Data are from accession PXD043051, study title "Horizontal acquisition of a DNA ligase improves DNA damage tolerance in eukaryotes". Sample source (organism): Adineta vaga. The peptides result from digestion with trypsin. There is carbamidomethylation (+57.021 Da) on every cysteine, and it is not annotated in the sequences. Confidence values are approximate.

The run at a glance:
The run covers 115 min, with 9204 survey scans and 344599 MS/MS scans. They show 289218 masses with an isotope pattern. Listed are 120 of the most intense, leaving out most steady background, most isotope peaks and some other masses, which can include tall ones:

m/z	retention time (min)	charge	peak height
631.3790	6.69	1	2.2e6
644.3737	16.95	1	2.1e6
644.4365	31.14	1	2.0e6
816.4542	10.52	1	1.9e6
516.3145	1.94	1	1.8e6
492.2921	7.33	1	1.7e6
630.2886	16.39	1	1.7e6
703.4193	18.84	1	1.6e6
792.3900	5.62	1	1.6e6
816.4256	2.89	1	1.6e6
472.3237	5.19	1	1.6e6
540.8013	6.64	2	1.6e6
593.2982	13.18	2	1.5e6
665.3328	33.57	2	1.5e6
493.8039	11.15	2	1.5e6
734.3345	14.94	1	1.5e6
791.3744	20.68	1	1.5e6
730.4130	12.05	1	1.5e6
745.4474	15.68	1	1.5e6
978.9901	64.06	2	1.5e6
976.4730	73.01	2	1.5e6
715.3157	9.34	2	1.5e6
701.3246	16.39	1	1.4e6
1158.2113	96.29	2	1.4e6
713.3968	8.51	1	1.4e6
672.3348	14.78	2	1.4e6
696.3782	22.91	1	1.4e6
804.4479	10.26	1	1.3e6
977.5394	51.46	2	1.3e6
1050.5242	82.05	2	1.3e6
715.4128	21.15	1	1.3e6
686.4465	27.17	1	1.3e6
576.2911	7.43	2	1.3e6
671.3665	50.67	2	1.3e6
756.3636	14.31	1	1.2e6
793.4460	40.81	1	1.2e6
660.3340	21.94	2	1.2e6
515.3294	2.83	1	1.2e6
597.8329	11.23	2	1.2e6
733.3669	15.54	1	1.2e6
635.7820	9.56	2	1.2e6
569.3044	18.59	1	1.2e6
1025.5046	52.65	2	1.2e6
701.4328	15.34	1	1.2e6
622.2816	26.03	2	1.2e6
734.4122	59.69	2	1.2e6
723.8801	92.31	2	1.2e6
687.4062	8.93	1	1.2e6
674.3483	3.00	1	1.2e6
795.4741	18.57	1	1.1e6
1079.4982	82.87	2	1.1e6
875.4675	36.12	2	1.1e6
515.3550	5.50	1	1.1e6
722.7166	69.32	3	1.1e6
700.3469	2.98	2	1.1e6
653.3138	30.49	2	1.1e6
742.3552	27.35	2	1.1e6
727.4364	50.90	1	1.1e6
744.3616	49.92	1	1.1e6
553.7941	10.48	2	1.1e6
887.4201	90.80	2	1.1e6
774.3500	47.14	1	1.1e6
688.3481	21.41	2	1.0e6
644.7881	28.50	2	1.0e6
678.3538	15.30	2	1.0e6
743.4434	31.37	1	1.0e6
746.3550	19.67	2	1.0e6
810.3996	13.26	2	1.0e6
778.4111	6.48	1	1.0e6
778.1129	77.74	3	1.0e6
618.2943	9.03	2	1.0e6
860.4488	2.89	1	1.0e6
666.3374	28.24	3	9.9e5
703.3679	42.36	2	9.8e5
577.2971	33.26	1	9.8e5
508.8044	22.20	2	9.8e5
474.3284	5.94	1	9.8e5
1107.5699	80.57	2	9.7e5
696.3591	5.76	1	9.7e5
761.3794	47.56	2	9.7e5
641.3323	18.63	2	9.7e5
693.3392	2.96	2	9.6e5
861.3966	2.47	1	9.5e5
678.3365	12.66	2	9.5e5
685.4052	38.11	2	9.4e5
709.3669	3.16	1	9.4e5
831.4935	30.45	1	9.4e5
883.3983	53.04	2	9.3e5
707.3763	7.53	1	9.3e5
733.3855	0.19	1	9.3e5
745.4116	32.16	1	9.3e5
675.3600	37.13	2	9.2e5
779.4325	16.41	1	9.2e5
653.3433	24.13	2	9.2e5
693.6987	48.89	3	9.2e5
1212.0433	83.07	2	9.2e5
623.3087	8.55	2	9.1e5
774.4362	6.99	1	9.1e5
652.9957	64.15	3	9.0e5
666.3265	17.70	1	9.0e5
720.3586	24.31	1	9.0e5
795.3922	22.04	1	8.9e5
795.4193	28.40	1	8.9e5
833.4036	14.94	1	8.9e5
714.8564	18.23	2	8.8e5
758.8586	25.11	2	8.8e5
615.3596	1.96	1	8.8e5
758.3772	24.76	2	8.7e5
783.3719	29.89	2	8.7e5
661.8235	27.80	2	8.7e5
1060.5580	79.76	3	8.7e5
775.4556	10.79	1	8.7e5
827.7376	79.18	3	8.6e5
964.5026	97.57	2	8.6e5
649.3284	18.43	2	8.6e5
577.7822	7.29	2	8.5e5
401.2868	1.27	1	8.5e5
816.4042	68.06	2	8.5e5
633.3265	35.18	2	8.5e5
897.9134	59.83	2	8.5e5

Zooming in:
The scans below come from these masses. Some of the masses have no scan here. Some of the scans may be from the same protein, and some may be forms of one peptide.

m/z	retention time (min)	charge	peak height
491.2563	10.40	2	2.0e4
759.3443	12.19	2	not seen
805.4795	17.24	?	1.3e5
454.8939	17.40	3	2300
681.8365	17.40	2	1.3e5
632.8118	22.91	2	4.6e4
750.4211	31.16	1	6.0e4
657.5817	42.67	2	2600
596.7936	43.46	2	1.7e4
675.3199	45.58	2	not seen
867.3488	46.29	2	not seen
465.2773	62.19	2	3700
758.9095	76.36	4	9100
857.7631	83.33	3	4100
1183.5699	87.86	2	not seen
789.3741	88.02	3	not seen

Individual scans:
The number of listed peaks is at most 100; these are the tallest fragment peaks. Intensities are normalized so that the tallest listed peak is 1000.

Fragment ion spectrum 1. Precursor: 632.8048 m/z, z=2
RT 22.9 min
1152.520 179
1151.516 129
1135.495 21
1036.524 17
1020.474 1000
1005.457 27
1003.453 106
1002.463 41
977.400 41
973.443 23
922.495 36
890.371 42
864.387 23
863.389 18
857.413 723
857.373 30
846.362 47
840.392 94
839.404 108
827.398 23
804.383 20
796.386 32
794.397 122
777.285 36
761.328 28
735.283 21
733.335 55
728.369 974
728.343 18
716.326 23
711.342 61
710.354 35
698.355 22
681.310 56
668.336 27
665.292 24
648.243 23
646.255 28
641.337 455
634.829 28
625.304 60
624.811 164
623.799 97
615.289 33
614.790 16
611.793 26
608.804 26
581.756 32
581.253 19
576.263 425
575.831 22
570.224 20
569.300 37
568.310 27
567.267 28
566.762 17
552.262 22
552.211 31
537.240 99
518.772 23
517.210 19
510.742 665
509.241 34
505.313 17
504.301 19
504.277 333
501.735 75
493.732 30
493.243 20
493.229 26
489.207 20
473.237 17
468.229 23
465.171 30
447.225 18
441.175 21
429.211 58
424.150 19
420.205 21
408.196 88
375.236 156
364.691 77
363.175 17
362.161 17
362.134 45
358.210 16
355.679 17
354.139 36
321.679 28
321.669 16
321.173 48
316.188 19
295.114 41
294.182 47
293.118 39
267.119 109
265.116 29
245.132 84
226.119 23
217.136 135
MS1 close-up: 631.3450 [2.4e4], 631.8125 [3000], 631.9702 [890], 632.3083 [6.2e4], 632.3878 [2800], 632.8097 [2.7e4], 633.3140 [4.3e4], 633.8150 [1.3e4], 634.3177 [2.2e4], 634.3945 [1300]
Match: IMYESHESLR [50%]; or LMYESHESLR [50%]
Mass alone cannot separate the I and L versions.
Source protein: Galactokinase (JYZ213_LOCUS11541, A0A814AZY1, Adineta steineri)
Assigned peaks under the best match:
mz,ion
217.14,a2
245.13,b2
267.12,internal MY-CO
295.11,internal MY
321.17,y5++
354.14,internal ESH
355.68,y6-H2O++
358.21,y3-NH3
364.69,y6++
375.24,y3
408.20,b3
420.21,y7-H2O++
429.21,y7++
441.18,internal SHES
489.21,b8++
501.74,y8-H2O++
504.28,y4
509.24,a4
510.74,y8++
537.24,b4
576.26,y9++
623.80,p-H2O++
641.34,y5
710.35,y6-H2O
711.34,y6-NH3
728.37,y6
733.34,a6
761.33,b6
839.40,y7-H2O
840.39,y7-NH3
857.41,y7
890.37,b7
977.40,b8
1002.46,y8-H2O
1003.45,y8-NH3
1020.47,y8
1151.52,y9
1152.52,y9 iso1

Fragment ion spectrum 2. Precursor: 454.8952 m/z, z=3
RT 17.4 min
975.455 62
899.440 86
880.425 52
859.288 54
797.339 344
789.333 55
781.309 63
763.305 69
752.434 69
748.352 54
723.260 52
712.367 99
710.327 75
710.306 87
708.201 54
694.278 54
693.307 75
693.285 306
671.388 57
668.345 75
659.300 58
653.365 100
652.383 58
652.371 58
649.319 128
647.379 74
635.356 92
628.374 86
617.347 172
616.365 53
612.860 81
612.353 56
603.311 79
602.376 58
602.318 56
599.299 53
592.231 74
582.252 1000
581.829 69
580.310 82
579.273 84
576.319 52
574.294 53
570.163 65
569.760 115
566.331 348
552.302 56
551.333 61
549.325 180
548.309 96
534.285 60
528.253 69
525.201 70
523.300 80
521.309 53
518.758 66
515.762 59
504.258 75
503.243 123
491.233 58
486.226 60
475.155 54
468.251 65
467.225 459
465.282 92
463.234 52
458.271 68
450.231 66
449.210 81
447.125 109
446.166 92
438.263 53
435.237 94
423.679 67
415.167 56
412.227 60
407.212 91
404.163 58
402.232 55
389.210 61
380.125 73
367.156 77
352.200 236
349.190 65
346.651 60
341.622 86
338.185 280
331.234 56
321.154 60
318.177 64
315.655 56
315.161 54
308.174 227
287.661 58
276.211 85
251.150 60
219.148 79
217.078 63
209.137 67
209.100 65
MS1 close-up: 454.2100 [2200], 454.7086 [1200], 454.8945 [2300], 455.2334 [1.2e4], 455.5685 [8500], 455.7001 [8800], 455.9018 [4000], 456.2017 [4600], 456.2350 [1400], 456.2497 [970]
Match: IHTLTSQDEYR [99%]
Source protein: Fibrinogen C-terminal domain-containing protein (EDS130_LOCUS27668, A0A814ZN71, Adineta ricciae)
Assigned peaks:
mz,ion
251.15,b2
318.18,b6-H2O++
321.15,y2-NH3
338.19,y2
346.65,y5-H2O++
352.20,b3
449.21,p-NH3+++
465.28,b4
467.23,y3
548.31,b5-H2O
566.33,b5
582.25,y4
635.36,b6-H2O
653.37,b6
693.29,y5-NH3
710.31,y5
797.34,y6

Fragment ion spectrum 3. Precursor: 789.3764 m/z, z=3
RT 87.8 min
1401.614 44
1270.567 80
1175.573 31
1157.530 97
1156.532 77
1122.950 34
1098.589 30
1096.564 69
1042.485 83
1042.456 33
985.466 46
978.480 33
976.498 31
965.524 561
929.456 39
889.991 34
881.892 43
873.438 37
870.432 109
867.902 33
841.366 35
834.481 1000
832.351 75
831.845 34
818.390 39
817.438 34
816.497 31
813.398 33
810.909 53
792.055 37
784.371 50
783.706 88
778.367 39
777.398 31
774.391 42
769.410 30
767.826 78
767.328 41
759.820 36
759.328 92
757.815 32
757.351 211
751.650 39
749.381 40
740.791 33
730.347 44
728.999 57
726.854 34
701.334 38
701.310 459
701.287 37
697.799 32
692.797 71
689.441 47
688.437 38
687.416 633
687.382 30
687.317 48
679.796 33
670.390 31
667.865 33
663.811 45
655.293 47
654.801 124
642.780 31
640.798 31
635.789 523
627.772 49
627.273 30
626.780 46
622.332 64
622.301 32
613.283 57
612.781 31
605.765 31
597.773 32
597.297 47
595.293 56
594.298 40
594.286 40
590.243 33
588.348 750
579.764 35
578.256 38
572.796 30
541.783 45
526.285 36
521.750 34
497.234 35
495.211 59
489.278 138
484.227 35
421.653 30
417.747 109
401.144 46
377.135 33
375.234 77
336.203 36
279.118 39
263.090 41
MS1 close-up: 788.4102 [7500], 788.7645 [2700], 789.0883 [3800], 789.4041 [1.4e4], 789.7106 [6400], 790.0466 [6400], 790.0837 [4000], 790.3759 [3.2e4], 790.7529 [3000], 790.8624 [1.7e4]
Match: DIEHVYLDGNNMMFVVNSLR [99%]
Source protein: CUE domain-containing protein (EDS130_LOCUS15479, A0A814HNT0, Adineta ricciae)
Assigned peaks:
mz,ion
263.09,internal MM
279.12,internal MF
375.23,y3
401.14,internal DGNN
417.75,y7++
484.23,b8-H2O++
489.28,y4
521.75,b9++
588.35,y5
594.29,b5
597.30,y10-NH3++
626.78,b11-H2O++
627.27,b11-NH3++
635.79,b11++
670.39,y6-NH3
687.42,y6
692.80,b12-NH3++
701.31,b12++
757.35,b6
757.82,b13-H2O++
783.71,p-NH3+++
831.85,b14-NH3++
834.48,y7
870.43,b7
965.52,y8
985.47,b8
1042.49,b9
1096.56,y9
1156.53,b10
1157.53,b10 iso1
1270.57,b11
1401.61,b12

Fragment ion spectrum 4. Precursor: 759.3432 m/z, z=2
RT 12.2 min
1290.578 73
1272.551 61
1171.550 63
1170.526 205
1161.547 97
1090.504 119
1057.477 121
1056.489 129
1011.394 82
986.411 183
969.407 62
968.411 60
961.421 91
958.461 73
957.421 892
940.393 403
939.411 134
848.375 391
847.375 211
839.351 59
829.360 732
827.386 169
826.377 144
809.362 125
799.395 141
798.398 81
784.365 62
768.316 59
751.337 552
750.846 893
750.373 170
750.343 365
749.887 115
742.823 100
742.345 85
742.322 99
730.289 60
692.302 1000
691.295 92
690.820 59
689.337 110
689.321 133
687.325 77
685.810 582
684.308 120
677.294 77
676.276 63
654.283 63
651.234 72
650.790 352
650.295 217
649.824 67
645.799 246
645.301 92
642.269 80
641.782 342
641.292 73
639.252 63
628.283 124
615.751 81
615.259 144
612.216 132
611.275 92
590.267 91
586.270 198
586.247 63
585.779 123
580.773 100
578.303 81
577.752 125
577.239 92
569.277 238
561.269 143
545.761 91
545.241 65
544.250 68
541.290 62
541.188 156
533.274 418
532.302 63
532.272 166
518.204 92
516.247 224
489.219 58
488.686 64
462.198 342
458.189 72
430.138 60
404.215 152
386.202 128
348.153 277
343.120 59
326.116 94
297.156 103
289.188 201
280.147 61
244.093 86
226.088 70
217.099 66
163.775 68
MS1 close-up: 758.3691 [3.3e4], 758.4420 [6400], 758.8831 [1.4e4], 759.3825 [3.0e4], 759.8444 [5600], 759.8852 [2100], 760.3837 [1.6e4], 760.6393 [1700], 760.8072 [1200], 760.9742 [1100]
Match: FAENVQHCQDAAK [99%]
Source protein: Galactokinase (JYZ213_LOCUS11541, A0A814AZY1, Adineta steineri)
Assigned peaks:
mz,ion
244.09,internal EN
289.19,y3
348.15,b3
386.20,y4-H2O
404.22,y4
462.20,b4
532.27,y5
533.27,a5
544.25,b5-NH3
561.27,b5
585.78,y10++
615.26,b10++
641.29,y11-H2O++
641.78,y11-NH3++
642.27,b11-NH3++
650.30,y11++
677.29,b12-H2O++
685.81,y12++
689.32,b6
692.30,y6
750.34,p-H2O++
809.36,b7-NH3
826.38,b7
829.36,y7
939.41,y8-H2O
940.39,y8-NH3
957.42,y8
968.41,b8-H2O
969.41,b8-NH3
986.41,b8
1056.49,y9
1170.53,y10

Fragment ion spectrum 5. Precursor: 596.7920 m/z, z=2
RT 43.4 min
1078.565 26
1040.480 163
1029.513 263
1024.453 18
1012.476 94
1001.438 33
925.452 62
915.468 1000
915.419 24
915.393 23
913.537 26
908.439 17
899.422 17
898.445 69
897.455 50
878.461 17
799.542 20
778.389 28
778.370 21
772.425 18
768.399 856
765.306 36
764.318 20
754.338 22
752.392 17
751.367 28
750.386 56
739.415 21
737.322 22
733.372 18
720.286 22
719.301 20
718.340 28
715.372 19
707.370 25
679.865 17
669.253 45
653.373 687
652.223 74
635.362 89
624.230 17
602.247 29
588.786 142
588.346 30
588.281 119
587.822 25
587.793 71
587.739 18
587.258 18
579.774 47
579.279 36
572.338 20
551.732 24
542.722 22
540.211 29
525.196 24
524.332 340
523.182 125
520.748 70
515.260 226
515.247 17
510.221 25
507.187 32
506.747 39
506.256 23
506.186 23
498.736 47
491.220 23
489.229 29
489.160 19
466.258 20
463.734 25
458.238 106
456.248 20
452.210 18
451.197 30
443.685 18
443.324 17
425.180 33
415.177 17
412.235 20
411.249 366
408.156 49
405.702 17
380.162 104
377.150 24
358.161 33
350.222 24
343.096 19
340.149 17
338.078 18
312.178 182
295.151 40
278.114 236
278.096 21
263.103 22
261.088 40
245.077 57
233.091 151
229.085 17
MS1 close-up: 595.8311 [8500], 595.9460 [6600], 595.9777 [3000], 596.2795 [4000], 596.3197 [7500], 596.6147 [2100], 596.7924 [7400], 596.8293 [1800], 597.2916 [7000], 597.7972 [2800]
Match: YNFDELVHR [99%]
Source protein: CUE domain-containing protein (EDS130_LOCUS15479, A0A814HNT0, Adineta ricciae)
Assigned peaks:
mz,ion
245.08,internal DE
261.09,b2-NH3
263.10,internal FD
278.11,b2
295.15,y2-NH3
312.18,y2
340.15,internal DEL-H2O
350.22,internal LVH
358.16,internal DEL
408.16,b3-NH3
411.25,y3
425.18,b3
458.24,y7++
506.19,internal NFDE
506.26,y8-H2O++
506.75,y8-NH3++
515.26,y8++
523.18,b4-NH3
524.33,y4
540.21,b4
588.28,p-NH3++
588.79,p-NH3++ iso1
635.36,y5-H2O
652.22,b5-NH3
653.37,y5
669.25,b5
750.39,y6-H2O
751.37,y6-NH3
764.32,b6-H2O
765.31,b6-NH3
768.40,y6
897.46,y7-H2O
898.45,y7-NH3
915.47,y7
1001.44,b8-NH3
1029.51,y8

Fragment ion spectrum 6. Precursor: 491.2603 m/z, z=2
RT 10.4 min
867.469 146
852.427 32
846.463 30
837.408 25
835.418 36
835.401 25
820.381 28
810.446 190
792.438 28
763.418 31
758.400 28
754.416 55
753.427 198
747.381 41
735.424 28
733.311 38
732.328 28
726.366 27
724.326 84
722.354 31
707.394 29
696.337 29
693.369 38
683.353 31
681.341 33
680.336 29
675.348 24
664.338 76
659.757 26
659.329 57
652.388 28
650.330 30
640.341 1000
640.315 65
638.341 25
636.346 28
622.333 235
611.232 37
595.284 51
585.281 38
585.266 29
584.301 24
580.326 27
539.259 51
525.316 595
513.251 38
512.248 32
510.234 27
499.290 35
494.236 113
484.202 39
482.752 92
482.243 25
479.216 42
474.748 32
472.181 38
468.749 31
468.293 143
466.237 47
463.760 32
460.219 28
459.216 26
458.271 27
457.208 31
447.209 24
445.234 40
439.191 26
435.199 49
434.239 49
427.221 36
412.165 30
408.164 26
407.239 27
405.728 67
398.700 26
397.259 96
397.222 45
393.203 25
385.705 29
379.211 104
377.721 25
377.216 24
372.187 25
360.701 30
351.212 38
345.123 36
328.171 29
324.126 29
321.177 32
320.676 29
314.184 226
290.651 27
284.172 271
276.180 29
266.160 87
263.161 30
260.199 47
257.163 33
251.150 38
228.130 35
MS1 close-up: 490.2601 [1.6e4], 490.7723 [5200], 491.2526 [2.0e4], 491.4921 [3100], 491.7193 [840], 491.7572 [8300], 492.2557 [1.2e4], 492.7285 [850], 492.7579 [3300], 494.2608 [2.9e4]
Match: GGGGLDGAIHK [99%]
Source protein: Macro domain-containing protein (EDS130_LOCUS2663, A0A813PPJ8, Adineta ricciae)
Assigned peaks:
mz,ion
251.15,internal IH
263.16,y5++
266.16,y2-H2O
284.17,y2
320.68,y6++
377.22,y7++
379.21,internal GAIH
397.26,y3
405.73,y8++
434.24,y9++
439.19,b6-H2O
457.21,b6
468.29,y4
482.75,p-NH3++
525.32,y5
585.27,b8
622.33,y6-H2O
640.34,y6
680.34,b9-H2O
735.42,y7-H2O
753.43,y7
792.44,y8-H2O
810.45,y8
835.40,b10
867.47,y9

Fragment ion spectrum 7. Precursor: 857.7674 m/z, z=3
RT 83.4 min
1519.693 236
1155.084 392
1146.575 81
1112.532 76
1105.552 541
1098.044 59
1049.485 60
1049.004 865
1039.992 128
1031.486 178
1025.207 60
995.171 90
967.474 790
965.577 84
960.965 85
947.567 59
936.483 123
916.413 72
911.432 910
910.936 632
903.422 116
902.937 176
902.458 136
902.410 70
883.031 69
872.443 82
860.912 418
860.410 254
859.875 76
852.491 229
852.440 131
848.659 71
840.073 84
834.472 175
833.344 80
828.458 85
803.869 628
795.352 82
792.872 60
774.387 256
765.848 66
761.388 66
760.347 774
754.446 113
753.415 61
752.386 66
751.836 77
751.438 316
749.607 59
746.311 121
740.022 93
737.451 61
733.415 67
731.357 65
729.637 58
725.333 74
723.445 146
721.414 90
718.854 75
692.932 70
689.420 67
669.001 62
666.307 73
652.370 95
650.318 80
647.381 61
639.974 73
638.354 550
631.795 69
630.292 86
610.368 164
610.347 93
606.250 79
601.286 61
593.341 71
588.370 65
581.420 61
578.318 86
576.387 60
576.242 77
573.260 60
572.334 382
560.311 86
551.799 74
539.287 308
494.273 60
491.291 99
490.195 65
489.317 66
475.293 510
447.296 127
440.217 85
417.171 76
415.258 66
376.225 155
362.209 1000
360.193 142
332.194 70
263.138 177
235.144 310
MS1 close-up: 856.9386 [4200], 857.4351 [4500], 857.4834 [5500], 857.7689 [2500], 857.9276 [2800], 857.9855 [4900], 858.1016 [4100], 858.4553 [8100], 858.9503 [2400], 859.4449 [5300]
Match: YVVLYLTLSPYNNEQSDFLHR [75%]; or something unlisted [25%]
Assigned peaks:
mz,ion
235.14,a2
263.14,b2
362.21,b3
376.23,internal VLY
415.26,internal LTLS
447.30,a4
475.29,b4
572.33,y4
573.26,y9++
630.29,y10++
638.35,b5
723.45,a6
746.31,internal PYNNEQ
751.44,b6
751.84,y12-NH3++
760.35,y12++
774.39,y6
795.35,y13-NH3++
803.87,y13++
834.47,b7-H2O
852.49,b7
860.41,y14++
860.91,y14++ iso1
902.41,y15-NH3++
902.46,y7
910.94,y15++
911.43,y15++ iso1
947.57,b8-H2O
965.58,b8
967.47,y16++
1031.49,y8
1039.99,y17-H2O++
1049.00,y17++
1105.55,y18++
1146.58,y19-NH3++
1155.08,y19++
1519.69,y12

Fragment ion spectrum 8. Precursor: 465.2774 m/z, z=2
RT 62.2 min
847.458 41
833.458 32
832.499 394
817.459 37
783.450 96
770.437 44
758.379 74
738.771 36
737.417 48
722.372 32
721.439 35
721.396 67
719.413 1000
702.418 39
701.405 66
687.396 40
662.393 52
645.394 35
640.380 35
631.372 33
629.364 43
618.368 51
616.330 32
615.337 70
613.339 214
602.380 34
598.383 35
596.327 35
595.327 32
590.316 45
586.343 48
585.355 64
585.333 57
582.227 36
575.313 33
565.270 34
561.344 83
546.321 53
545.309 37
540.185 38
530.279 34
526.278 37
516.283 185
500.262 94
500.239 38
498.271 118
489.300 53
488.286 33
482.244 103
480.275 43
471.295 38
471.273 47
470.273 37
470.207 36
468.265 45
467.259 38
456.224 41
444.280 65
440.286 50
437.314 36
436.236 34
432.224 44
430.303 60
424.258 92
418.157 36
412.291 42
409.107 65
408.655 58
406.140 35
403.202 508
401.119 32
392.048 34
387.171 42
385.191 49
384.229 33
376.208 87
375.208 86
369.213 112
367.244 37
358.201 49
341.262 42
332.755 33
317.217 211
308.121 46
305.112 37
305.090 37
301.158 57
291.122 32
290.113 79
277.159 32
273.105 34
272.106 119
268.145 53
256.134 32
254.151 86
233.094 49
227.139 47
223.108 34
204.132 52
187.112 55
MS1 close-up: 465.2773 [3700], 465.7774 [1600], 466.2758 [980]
Match: PIGTMIIGK [50%]; or PLGTMIIGK [50%]
Mass alone cannot separate the I and L versions.
Source protein: Galactokinase (JYZ213_LOCUS11541, A0A814AZY1, Adineta steineri)
Assigned peaks under the best match:
mz,ion
204.13,y2
317.22,y3
369.21,b4
403.20,internal IGTM
412.29,y4-H2O
430.30,y4
482.24,b5-H2O
561.34,y5
595.33,b6-H2O
613.34,b6
662.39,y6
701.41,y7-H2O
719.41,y7
783.45,b8
832.50,y8

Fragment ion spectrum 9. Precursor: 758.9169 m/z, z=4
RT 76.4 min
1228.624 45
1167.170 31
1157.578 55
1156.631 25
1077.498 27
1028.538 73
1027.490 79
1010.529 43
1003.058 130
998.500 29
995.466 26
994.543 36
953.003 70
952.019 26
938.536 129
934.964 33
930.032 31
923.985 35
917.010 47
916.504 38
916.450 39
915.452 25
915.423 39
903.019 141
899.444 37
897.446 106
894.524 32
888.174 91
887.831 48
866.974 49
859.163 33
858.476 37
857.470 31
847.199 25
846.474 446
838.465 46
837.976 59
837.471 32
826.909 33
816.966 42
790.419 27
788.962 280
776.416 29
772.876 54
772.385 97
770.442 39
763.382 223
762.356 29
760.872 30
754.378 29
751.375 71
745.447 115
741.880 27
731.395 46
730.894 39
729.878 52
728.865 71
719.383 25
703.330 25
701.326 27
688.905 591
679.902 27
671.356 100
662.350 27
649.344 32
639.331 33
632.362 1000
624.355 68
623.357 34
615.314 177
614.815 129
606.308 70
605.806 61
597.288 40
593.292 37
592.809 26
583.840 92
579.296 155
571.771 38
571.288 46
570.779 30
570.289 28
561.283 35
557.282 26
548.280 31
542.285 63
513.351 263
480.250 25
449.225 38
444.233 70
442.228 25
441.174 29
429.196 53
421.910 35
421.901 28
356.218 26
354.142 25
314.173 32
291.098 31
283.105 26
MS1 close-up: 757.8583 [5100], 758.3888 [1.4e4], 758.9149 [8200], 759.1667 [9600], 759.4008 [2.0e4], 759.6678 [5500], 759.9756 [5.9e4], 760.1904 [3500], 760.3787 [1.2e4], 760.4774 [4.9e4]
Match: unknown

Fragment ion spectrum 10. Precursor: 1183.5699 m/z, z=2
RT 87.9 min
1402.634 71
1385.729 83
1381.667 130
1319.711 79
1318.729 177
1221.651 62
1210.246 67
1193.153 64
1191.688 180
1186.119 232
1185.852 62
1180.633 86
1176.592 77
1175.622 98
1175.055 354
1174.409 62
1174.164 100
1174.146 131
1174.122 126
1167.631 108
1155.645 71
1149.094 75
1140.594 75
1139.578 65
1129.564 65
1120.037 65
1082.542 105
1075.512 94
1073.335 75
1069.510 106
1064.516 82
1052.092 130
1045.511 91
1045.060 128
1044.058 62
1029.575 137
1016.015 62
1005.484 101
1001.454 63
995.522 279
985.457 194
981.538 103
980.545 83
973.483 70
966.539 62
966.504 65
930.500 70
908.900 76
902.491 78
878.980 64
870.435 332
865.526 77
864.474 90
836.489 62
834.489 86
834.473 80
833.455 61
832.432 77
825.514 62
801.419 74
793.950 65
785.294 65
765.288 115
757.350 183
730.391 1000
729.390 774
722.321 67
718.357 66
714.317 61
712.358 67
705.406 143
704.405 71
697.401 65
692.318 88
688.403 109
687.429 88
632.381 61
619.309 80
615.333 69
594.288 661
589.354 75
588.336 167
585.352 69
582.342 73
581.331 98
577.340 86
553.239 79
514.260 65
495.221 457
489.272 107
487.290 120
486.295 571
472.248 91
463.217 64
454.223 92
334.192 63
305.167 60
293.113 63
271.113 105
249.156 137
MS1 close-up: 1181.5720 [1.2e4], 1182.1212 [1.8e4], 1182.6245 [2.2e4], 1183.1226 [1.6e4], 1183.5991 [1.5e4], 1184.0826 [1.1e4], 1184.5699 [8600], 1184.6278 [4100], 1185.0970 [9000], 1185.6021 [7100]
The same neutral mass as scan 3, at another charge and at about the same time. Shared peaks include that scan's b5, b6, b7, b8, y4, y5 and y7.
Match: DIEHVYLDGNNMMFVVNSLR [90%]
Source protein: CUE domain-containing protein (EDS130_LOCUS15479, A0A814HNT0, Adineta ricciae)
Assigned peaks:
mz,ion
472.25,y4-NH3
489.27,y4
495.22,b4
588.34,y5
594.29,b5
757.35,b6
834.49,y7
870.44,b7
985.46,b8
1069.51,y18++
1175.06,p-NH3++
1381.67,y12

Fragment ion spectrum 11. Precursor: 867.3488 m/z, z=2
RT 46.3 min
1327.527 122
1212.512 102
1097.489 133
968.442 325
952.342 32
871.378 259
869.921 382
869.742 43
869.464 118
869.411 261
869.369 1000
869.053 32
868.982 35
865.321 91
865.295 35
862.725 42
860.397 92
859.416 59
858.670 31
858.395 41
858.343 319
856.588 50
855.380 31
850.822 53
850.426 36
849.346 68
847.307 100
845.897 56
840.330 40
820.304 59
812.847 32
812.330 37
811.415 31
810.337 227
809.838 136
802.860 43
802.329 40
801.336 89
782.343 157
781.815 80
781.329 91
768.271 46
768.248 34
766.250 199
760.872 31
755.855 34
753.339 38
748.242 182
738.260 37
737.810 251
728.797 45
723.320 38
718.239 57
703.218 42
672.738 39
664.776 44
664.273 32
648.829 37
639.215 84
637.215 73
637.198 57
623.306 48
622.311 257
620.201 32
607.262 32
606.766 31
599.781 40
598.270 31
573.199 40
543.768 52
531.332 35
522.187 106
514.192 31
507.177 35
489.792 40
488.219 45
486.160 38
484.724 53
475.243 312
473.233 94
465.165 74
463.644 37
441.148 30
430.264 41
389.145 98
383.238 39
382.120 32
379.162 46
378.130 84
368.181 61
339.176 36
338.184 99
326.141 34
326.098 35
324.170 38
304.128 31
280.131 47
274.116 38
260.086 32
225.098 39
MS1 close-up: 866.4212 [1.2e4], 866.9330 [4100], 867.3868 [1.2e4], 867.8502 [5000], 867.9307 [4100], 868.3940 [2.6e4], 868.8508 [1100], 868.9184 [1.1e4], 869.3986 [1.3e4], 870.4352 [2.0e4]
Match: unidentified

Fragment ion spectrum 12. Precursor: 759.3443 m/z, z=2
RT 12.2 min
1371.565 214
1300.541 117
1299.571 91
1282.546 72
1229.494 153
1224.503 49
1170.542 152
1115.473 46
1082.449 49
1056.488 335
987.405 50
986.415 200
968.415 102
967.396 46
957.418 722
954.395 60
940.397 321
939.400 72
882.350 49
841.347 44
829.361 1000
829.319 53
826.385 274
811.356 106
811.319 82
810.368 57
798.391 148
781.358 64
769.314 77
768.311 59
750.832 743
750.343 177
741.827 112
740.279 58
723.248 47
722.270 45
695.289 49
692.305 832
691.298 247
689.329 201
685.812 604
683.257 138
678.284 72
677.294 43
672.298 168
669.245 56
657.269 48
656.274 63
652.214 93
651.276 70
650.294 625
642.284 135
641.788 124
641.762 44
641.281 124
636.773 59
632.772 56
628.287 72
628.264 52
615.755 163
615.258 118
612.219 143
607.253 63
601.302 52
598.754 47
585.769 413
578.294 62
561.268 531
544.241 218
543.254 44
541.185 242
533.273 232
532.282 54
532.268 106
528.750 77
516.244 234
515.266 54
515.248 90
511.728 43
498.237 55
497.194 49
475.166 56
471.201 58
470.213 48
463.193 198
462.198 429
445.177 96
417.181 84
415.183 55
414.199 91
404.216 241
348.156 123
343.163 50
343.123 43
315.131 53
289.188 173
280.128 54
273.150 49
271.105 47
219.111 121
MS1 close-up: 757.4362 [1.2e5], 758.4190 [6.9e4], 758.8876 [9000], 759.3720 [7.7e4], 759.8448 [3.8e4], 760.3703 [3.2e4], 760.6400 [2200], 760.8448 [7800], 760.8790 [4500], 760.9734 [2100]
The same precursor as scan 4 and at about the same time. Recurring here: scan 4's y6, y7, y8, y9, y10, y10++, y11++ and y12++.
Match: FAENVQHCQDAAK [99%]
Source protein: Galactokinase (JYZ213_LOCUS11541, A0A814AZY1, Adineta steineri)
Assigned peaks:
mz,ion
219.11,b2
289.19,y3
315.13,internal AEN
343.16,internal ENV
348.16,b3
404.22,y4
414.20,internal AENV
415.18,y7++
445.18,b4-NH3
462.20,b4
470.21,y8-H2O++
515.25,y5-NH3
528.75,y9++
532.27,y5
533.27,a5
541.19,internal HCQD
543.25,b5-H2O
544.24,b5-NH3
561.27,b5
585.77,y10++
615.26,b10++
615.76,b10++ iso1
641.28,y11-H2O++
641.76,b11-H2O++
641.79,y11-NH3++
642.28,y11-NH3++ iso1
650.29,y11++
672.30,b6-NH3
677.29,b12-H2O++
685.81,y12++
689.33,b6
692.31,y6
750.34,p-H2O++
750.83,p-NH3++
798.39,a7
811.36,y7-H2O
826.39,b7
829.36,y7
939.40,y8-H2O
940.40,y8-NH3
957.42,y8
968.42,b8-H2O
986.42,b8
1056.49,y9
1170.54,y10
1229.49,b10
1282.55,b11-H2O
1299.57,y11
1300.54,b11
1371.57,b12

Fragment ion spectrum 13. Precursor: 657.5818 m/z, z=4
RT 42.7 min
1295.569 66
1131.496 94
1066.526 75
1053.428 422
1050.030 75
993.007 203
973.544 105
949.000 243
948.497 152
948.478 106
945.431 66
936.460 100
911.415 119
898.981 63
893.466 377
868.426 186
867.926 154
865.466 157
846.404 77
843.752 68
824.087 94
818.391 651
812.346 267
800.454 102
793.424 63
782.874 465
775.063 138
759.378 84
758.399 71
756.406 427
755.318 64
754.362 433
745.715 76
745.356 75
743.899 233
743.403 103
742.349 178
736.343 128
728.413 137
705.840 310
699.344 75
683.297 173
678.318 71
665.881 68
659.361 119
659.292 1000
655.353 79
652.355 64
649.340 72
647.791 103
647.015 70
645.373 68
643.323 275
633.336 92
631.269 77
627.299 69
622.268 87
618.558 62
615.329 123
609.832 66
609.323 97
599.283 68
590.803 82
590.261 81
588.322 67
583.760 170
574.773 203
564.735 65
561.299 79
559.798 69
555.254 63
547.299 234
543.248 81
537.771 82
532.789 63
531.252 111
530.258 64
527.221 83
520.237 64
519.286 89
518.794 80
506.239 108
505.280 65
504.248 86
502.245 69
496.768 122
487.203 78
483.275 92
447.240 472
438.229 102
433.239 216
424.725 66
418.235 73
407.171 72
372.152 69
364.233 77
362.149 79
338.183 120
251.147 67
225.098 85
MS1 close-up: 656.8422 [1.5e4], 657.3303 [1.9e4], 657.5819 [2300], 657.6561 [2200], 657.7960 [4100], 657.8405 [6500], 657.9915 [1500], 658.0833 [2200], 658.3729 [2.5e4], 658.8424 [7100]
Match: TGFSHILHVAGPIYSSSNPDES(fo)RK [30%]; or something unlisted [70%]
Source protein: Macro domain-containing protein (EDS130_LOCUS2663, A0A813PPJ8, Adineta ricciae), if the peptide is right
Assigned peaks:
mz,ion
338.18,internal SHI
418.24,y3
438.23,b8-H2O++
447.24,b8++
496.77,b9++
530.26,y4-NH3
547.30,y4
609.32,b12++
615.33,a6
643.32,b6
665.88,b13++
705.84,y12++
728.41,a7
742.35,y6-NH3
745.36,y13-H2O++
745.72,y20+++
754.36,y13++
756.41,b7
759.38,y6
782.87,y14++
818.39,y15++
867.93,y16++
868.43,y16++ iso1
893.47,b8
936.46,y17++
993.01,y18++

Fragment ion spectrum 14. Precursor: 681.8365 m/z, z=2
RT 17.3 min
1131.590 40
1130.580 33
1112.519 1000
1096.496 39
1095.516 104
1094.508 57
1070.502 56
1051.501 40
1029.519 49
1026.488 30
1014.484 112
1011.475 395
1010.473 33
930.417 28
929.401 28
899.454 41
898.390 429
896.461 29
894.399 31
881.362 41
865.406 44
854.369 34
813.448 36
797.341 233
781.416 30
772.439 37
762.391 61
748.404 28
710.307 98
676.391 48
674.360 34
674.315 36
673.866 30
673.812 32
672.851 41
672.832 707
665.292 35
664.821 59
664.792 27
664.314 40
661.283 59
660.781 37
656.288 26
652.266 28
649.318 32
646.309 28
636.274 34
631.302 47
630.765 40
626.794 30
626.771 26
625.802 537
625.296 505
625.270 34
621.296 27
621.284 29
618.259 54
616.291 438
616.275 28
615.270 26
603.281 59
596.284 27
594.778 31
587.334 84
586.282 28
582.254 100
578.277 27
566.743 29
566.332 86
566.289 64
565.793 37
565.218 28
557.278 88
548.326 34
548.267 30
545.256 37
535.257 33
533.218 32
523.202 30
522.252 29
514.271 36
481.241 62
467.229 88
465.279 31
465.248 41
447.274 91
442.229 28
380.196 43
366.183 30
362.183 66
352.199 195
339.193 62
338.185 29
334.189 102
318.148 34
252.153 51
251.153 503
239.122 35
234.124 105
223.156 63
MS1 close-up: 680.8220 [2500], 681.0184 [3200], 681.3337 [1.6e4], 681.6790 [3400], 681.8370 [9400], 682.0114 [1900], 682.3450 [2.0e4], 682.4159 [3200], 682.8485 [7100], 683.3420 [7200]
The same neutral mass as scan 2, in a different charge state and at about the same time. Recurring here: that scan's b3, b4, b5, y2, y3, y4, y5 and y6.
Match: IHTLTSQDEYR [99%]
Source protein: Fibrinogen C-terminal domain-containing protein (EDS130_LOCUS27668, A0A814ZN71, Adineta ricciae)
Assigned peaks:
mz,ion
223.16,a2
251.15,b2
334.19,b3-H2O
338.19,y2
352.20,b3
447.27,b4-H2O
465.28,b4
467.23,y3
548.33,b5-H2O
565.22,y4-NH3
566.33,b5
582.25,y4
594.78,b10++
616.29,y10-H2O++
625.30,y10++
625.80,y10++ iso1
672.83,p-H2O++
710.31,y5
781.42,b7
797.34,y6
881.36,y7-NH3
896.46,b8
898.39,y7
1011.48,y8
1094.51,y9-H2O
1095.52,y9-NH3
1112.52,y9

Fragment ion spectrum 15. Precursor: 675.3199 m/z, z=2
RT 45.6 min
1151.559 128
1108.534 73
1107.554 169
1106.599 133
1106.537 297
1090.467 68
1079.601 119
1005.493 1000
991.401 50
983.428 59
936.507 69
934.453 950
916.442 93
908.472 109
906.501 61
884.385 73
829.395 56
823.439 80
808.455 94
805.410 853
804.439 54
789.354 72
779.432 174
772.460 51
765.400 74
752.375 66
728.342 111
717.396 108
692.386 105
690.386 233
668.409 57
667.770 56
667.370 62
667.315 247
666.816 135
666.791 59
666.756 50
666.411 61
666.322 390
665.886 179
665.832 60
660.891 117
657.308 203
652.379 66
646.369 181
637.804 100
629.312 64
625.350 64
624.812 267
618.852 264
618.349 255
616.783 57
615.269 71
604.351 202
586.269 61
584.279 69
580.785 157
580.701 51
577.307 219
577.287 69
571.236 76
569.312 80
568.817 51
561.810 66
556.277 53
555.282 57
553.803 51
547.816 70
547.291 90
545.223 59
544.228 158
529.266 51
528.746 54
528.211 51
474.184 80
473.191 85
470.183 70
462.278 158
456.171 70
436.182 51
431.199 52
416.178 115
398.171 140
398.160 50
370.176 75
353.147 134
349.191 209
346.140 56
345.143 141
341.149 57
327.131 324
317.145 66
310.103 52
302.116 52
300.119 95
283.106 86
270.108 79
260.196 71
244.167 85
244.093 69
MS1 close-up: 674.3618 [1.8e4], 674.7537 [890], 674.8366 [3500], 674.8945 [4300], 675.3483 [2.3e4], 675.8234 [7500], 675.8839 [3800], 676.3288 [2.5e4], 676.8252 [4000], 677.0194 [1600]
Match: GDATAEDIDLAMK [75%]; or something unlisted [25%]
Assigned peaks:
mz,ion
244.09,b3
317.15,a4
327.13,b4-H2O
345.14,b4
349.19,y3
398.17,b5-H2O
416.18,b5
431.20,internal DLAM
462.28,y4
473.19,internal EDID
545.22,b6
577.31,y5
580.79,y11-NH3++
637.80,y12-H2O++
666.32,p-H2O++
666.79,p-NH3++
690.39,y6
805.41,y7
916.44,y8-H2O
934.45,y8
983.43,b10-H2O
1005.49,y9
1106.54,y10

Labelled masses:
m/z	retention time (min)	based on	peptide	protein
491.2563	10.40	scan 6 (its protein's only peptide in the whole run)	GGGGLDGAIHK	Macro domain-containing protein (A0A813PPJ8) (rests on one peptide)
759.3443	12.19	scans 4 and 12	FAENVQHCQDAAK	Galactokinase (A0A814AZY1)
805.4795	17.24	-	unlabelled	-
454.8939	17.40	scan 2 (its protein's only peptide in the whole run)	IHTLTSQDEYR	Fibrinogen C-terminal domain-containing protein (A0A814ZN71) (rests on one peptide)
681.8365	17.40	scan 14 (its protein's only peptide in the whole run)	IHTLTSQDEYR	Fibrinogen C-terminal domain-containing protein (A0A814ZN71) (rests on one peptide)
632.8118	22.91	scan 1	IMYESHESLR (I or L uncertain)	Galactokinase (A0A814AZY1)
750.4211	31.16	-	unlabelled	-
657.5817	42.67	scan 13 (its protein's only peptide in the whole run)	TGFSHILHVAGPIYSSSNPDES(fo)RK (only a guess)	Macro domain-containing protein (A0A813PPJ8), if the peptide is right (rests on one peptide)
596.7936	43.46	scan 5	YNFDELVHR	CUE domain-containing protein (A0A814HNT0)
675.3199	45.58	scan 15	GDATAEDIDLAMK (uncertain)	-
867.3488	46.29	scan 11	unlabelled	-
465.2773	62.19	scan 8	PIGTMIIGK (I or L uncertain)	Galactokinase (A0A814AZY1)
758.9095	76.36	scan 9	unlabelled	-
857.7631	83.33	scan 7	YVVLYLTLSPYNNEQSDFLHR (uncertain)	-
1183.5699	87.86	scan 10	DIEHVYLDGNNMMFVVNSLR	CUE domain-containing protein (A0A814HNT0)
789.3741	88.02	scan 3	DIEHVYLDGNNMMFVVNSLR	CUE domain-containing protein (A0A814HNT0)

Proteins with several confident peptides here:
- Scans 1, 4, 8 and 12: 3 peptides of Galactokinase (JYZ213_LOCUS11541, A0A814AZY1, Adineta steineri). These scans cover residues 112-120, 301-313 and 372-381 of its 465 residues.
- Scans 3, 5 and 10: 2 peptides of CUE domain-containing protein (EDS130_LOCUS15479, A0A814HNT0, Adineta ricciae). These scans cover residues 354-373 and 513-521 of its 527 residues.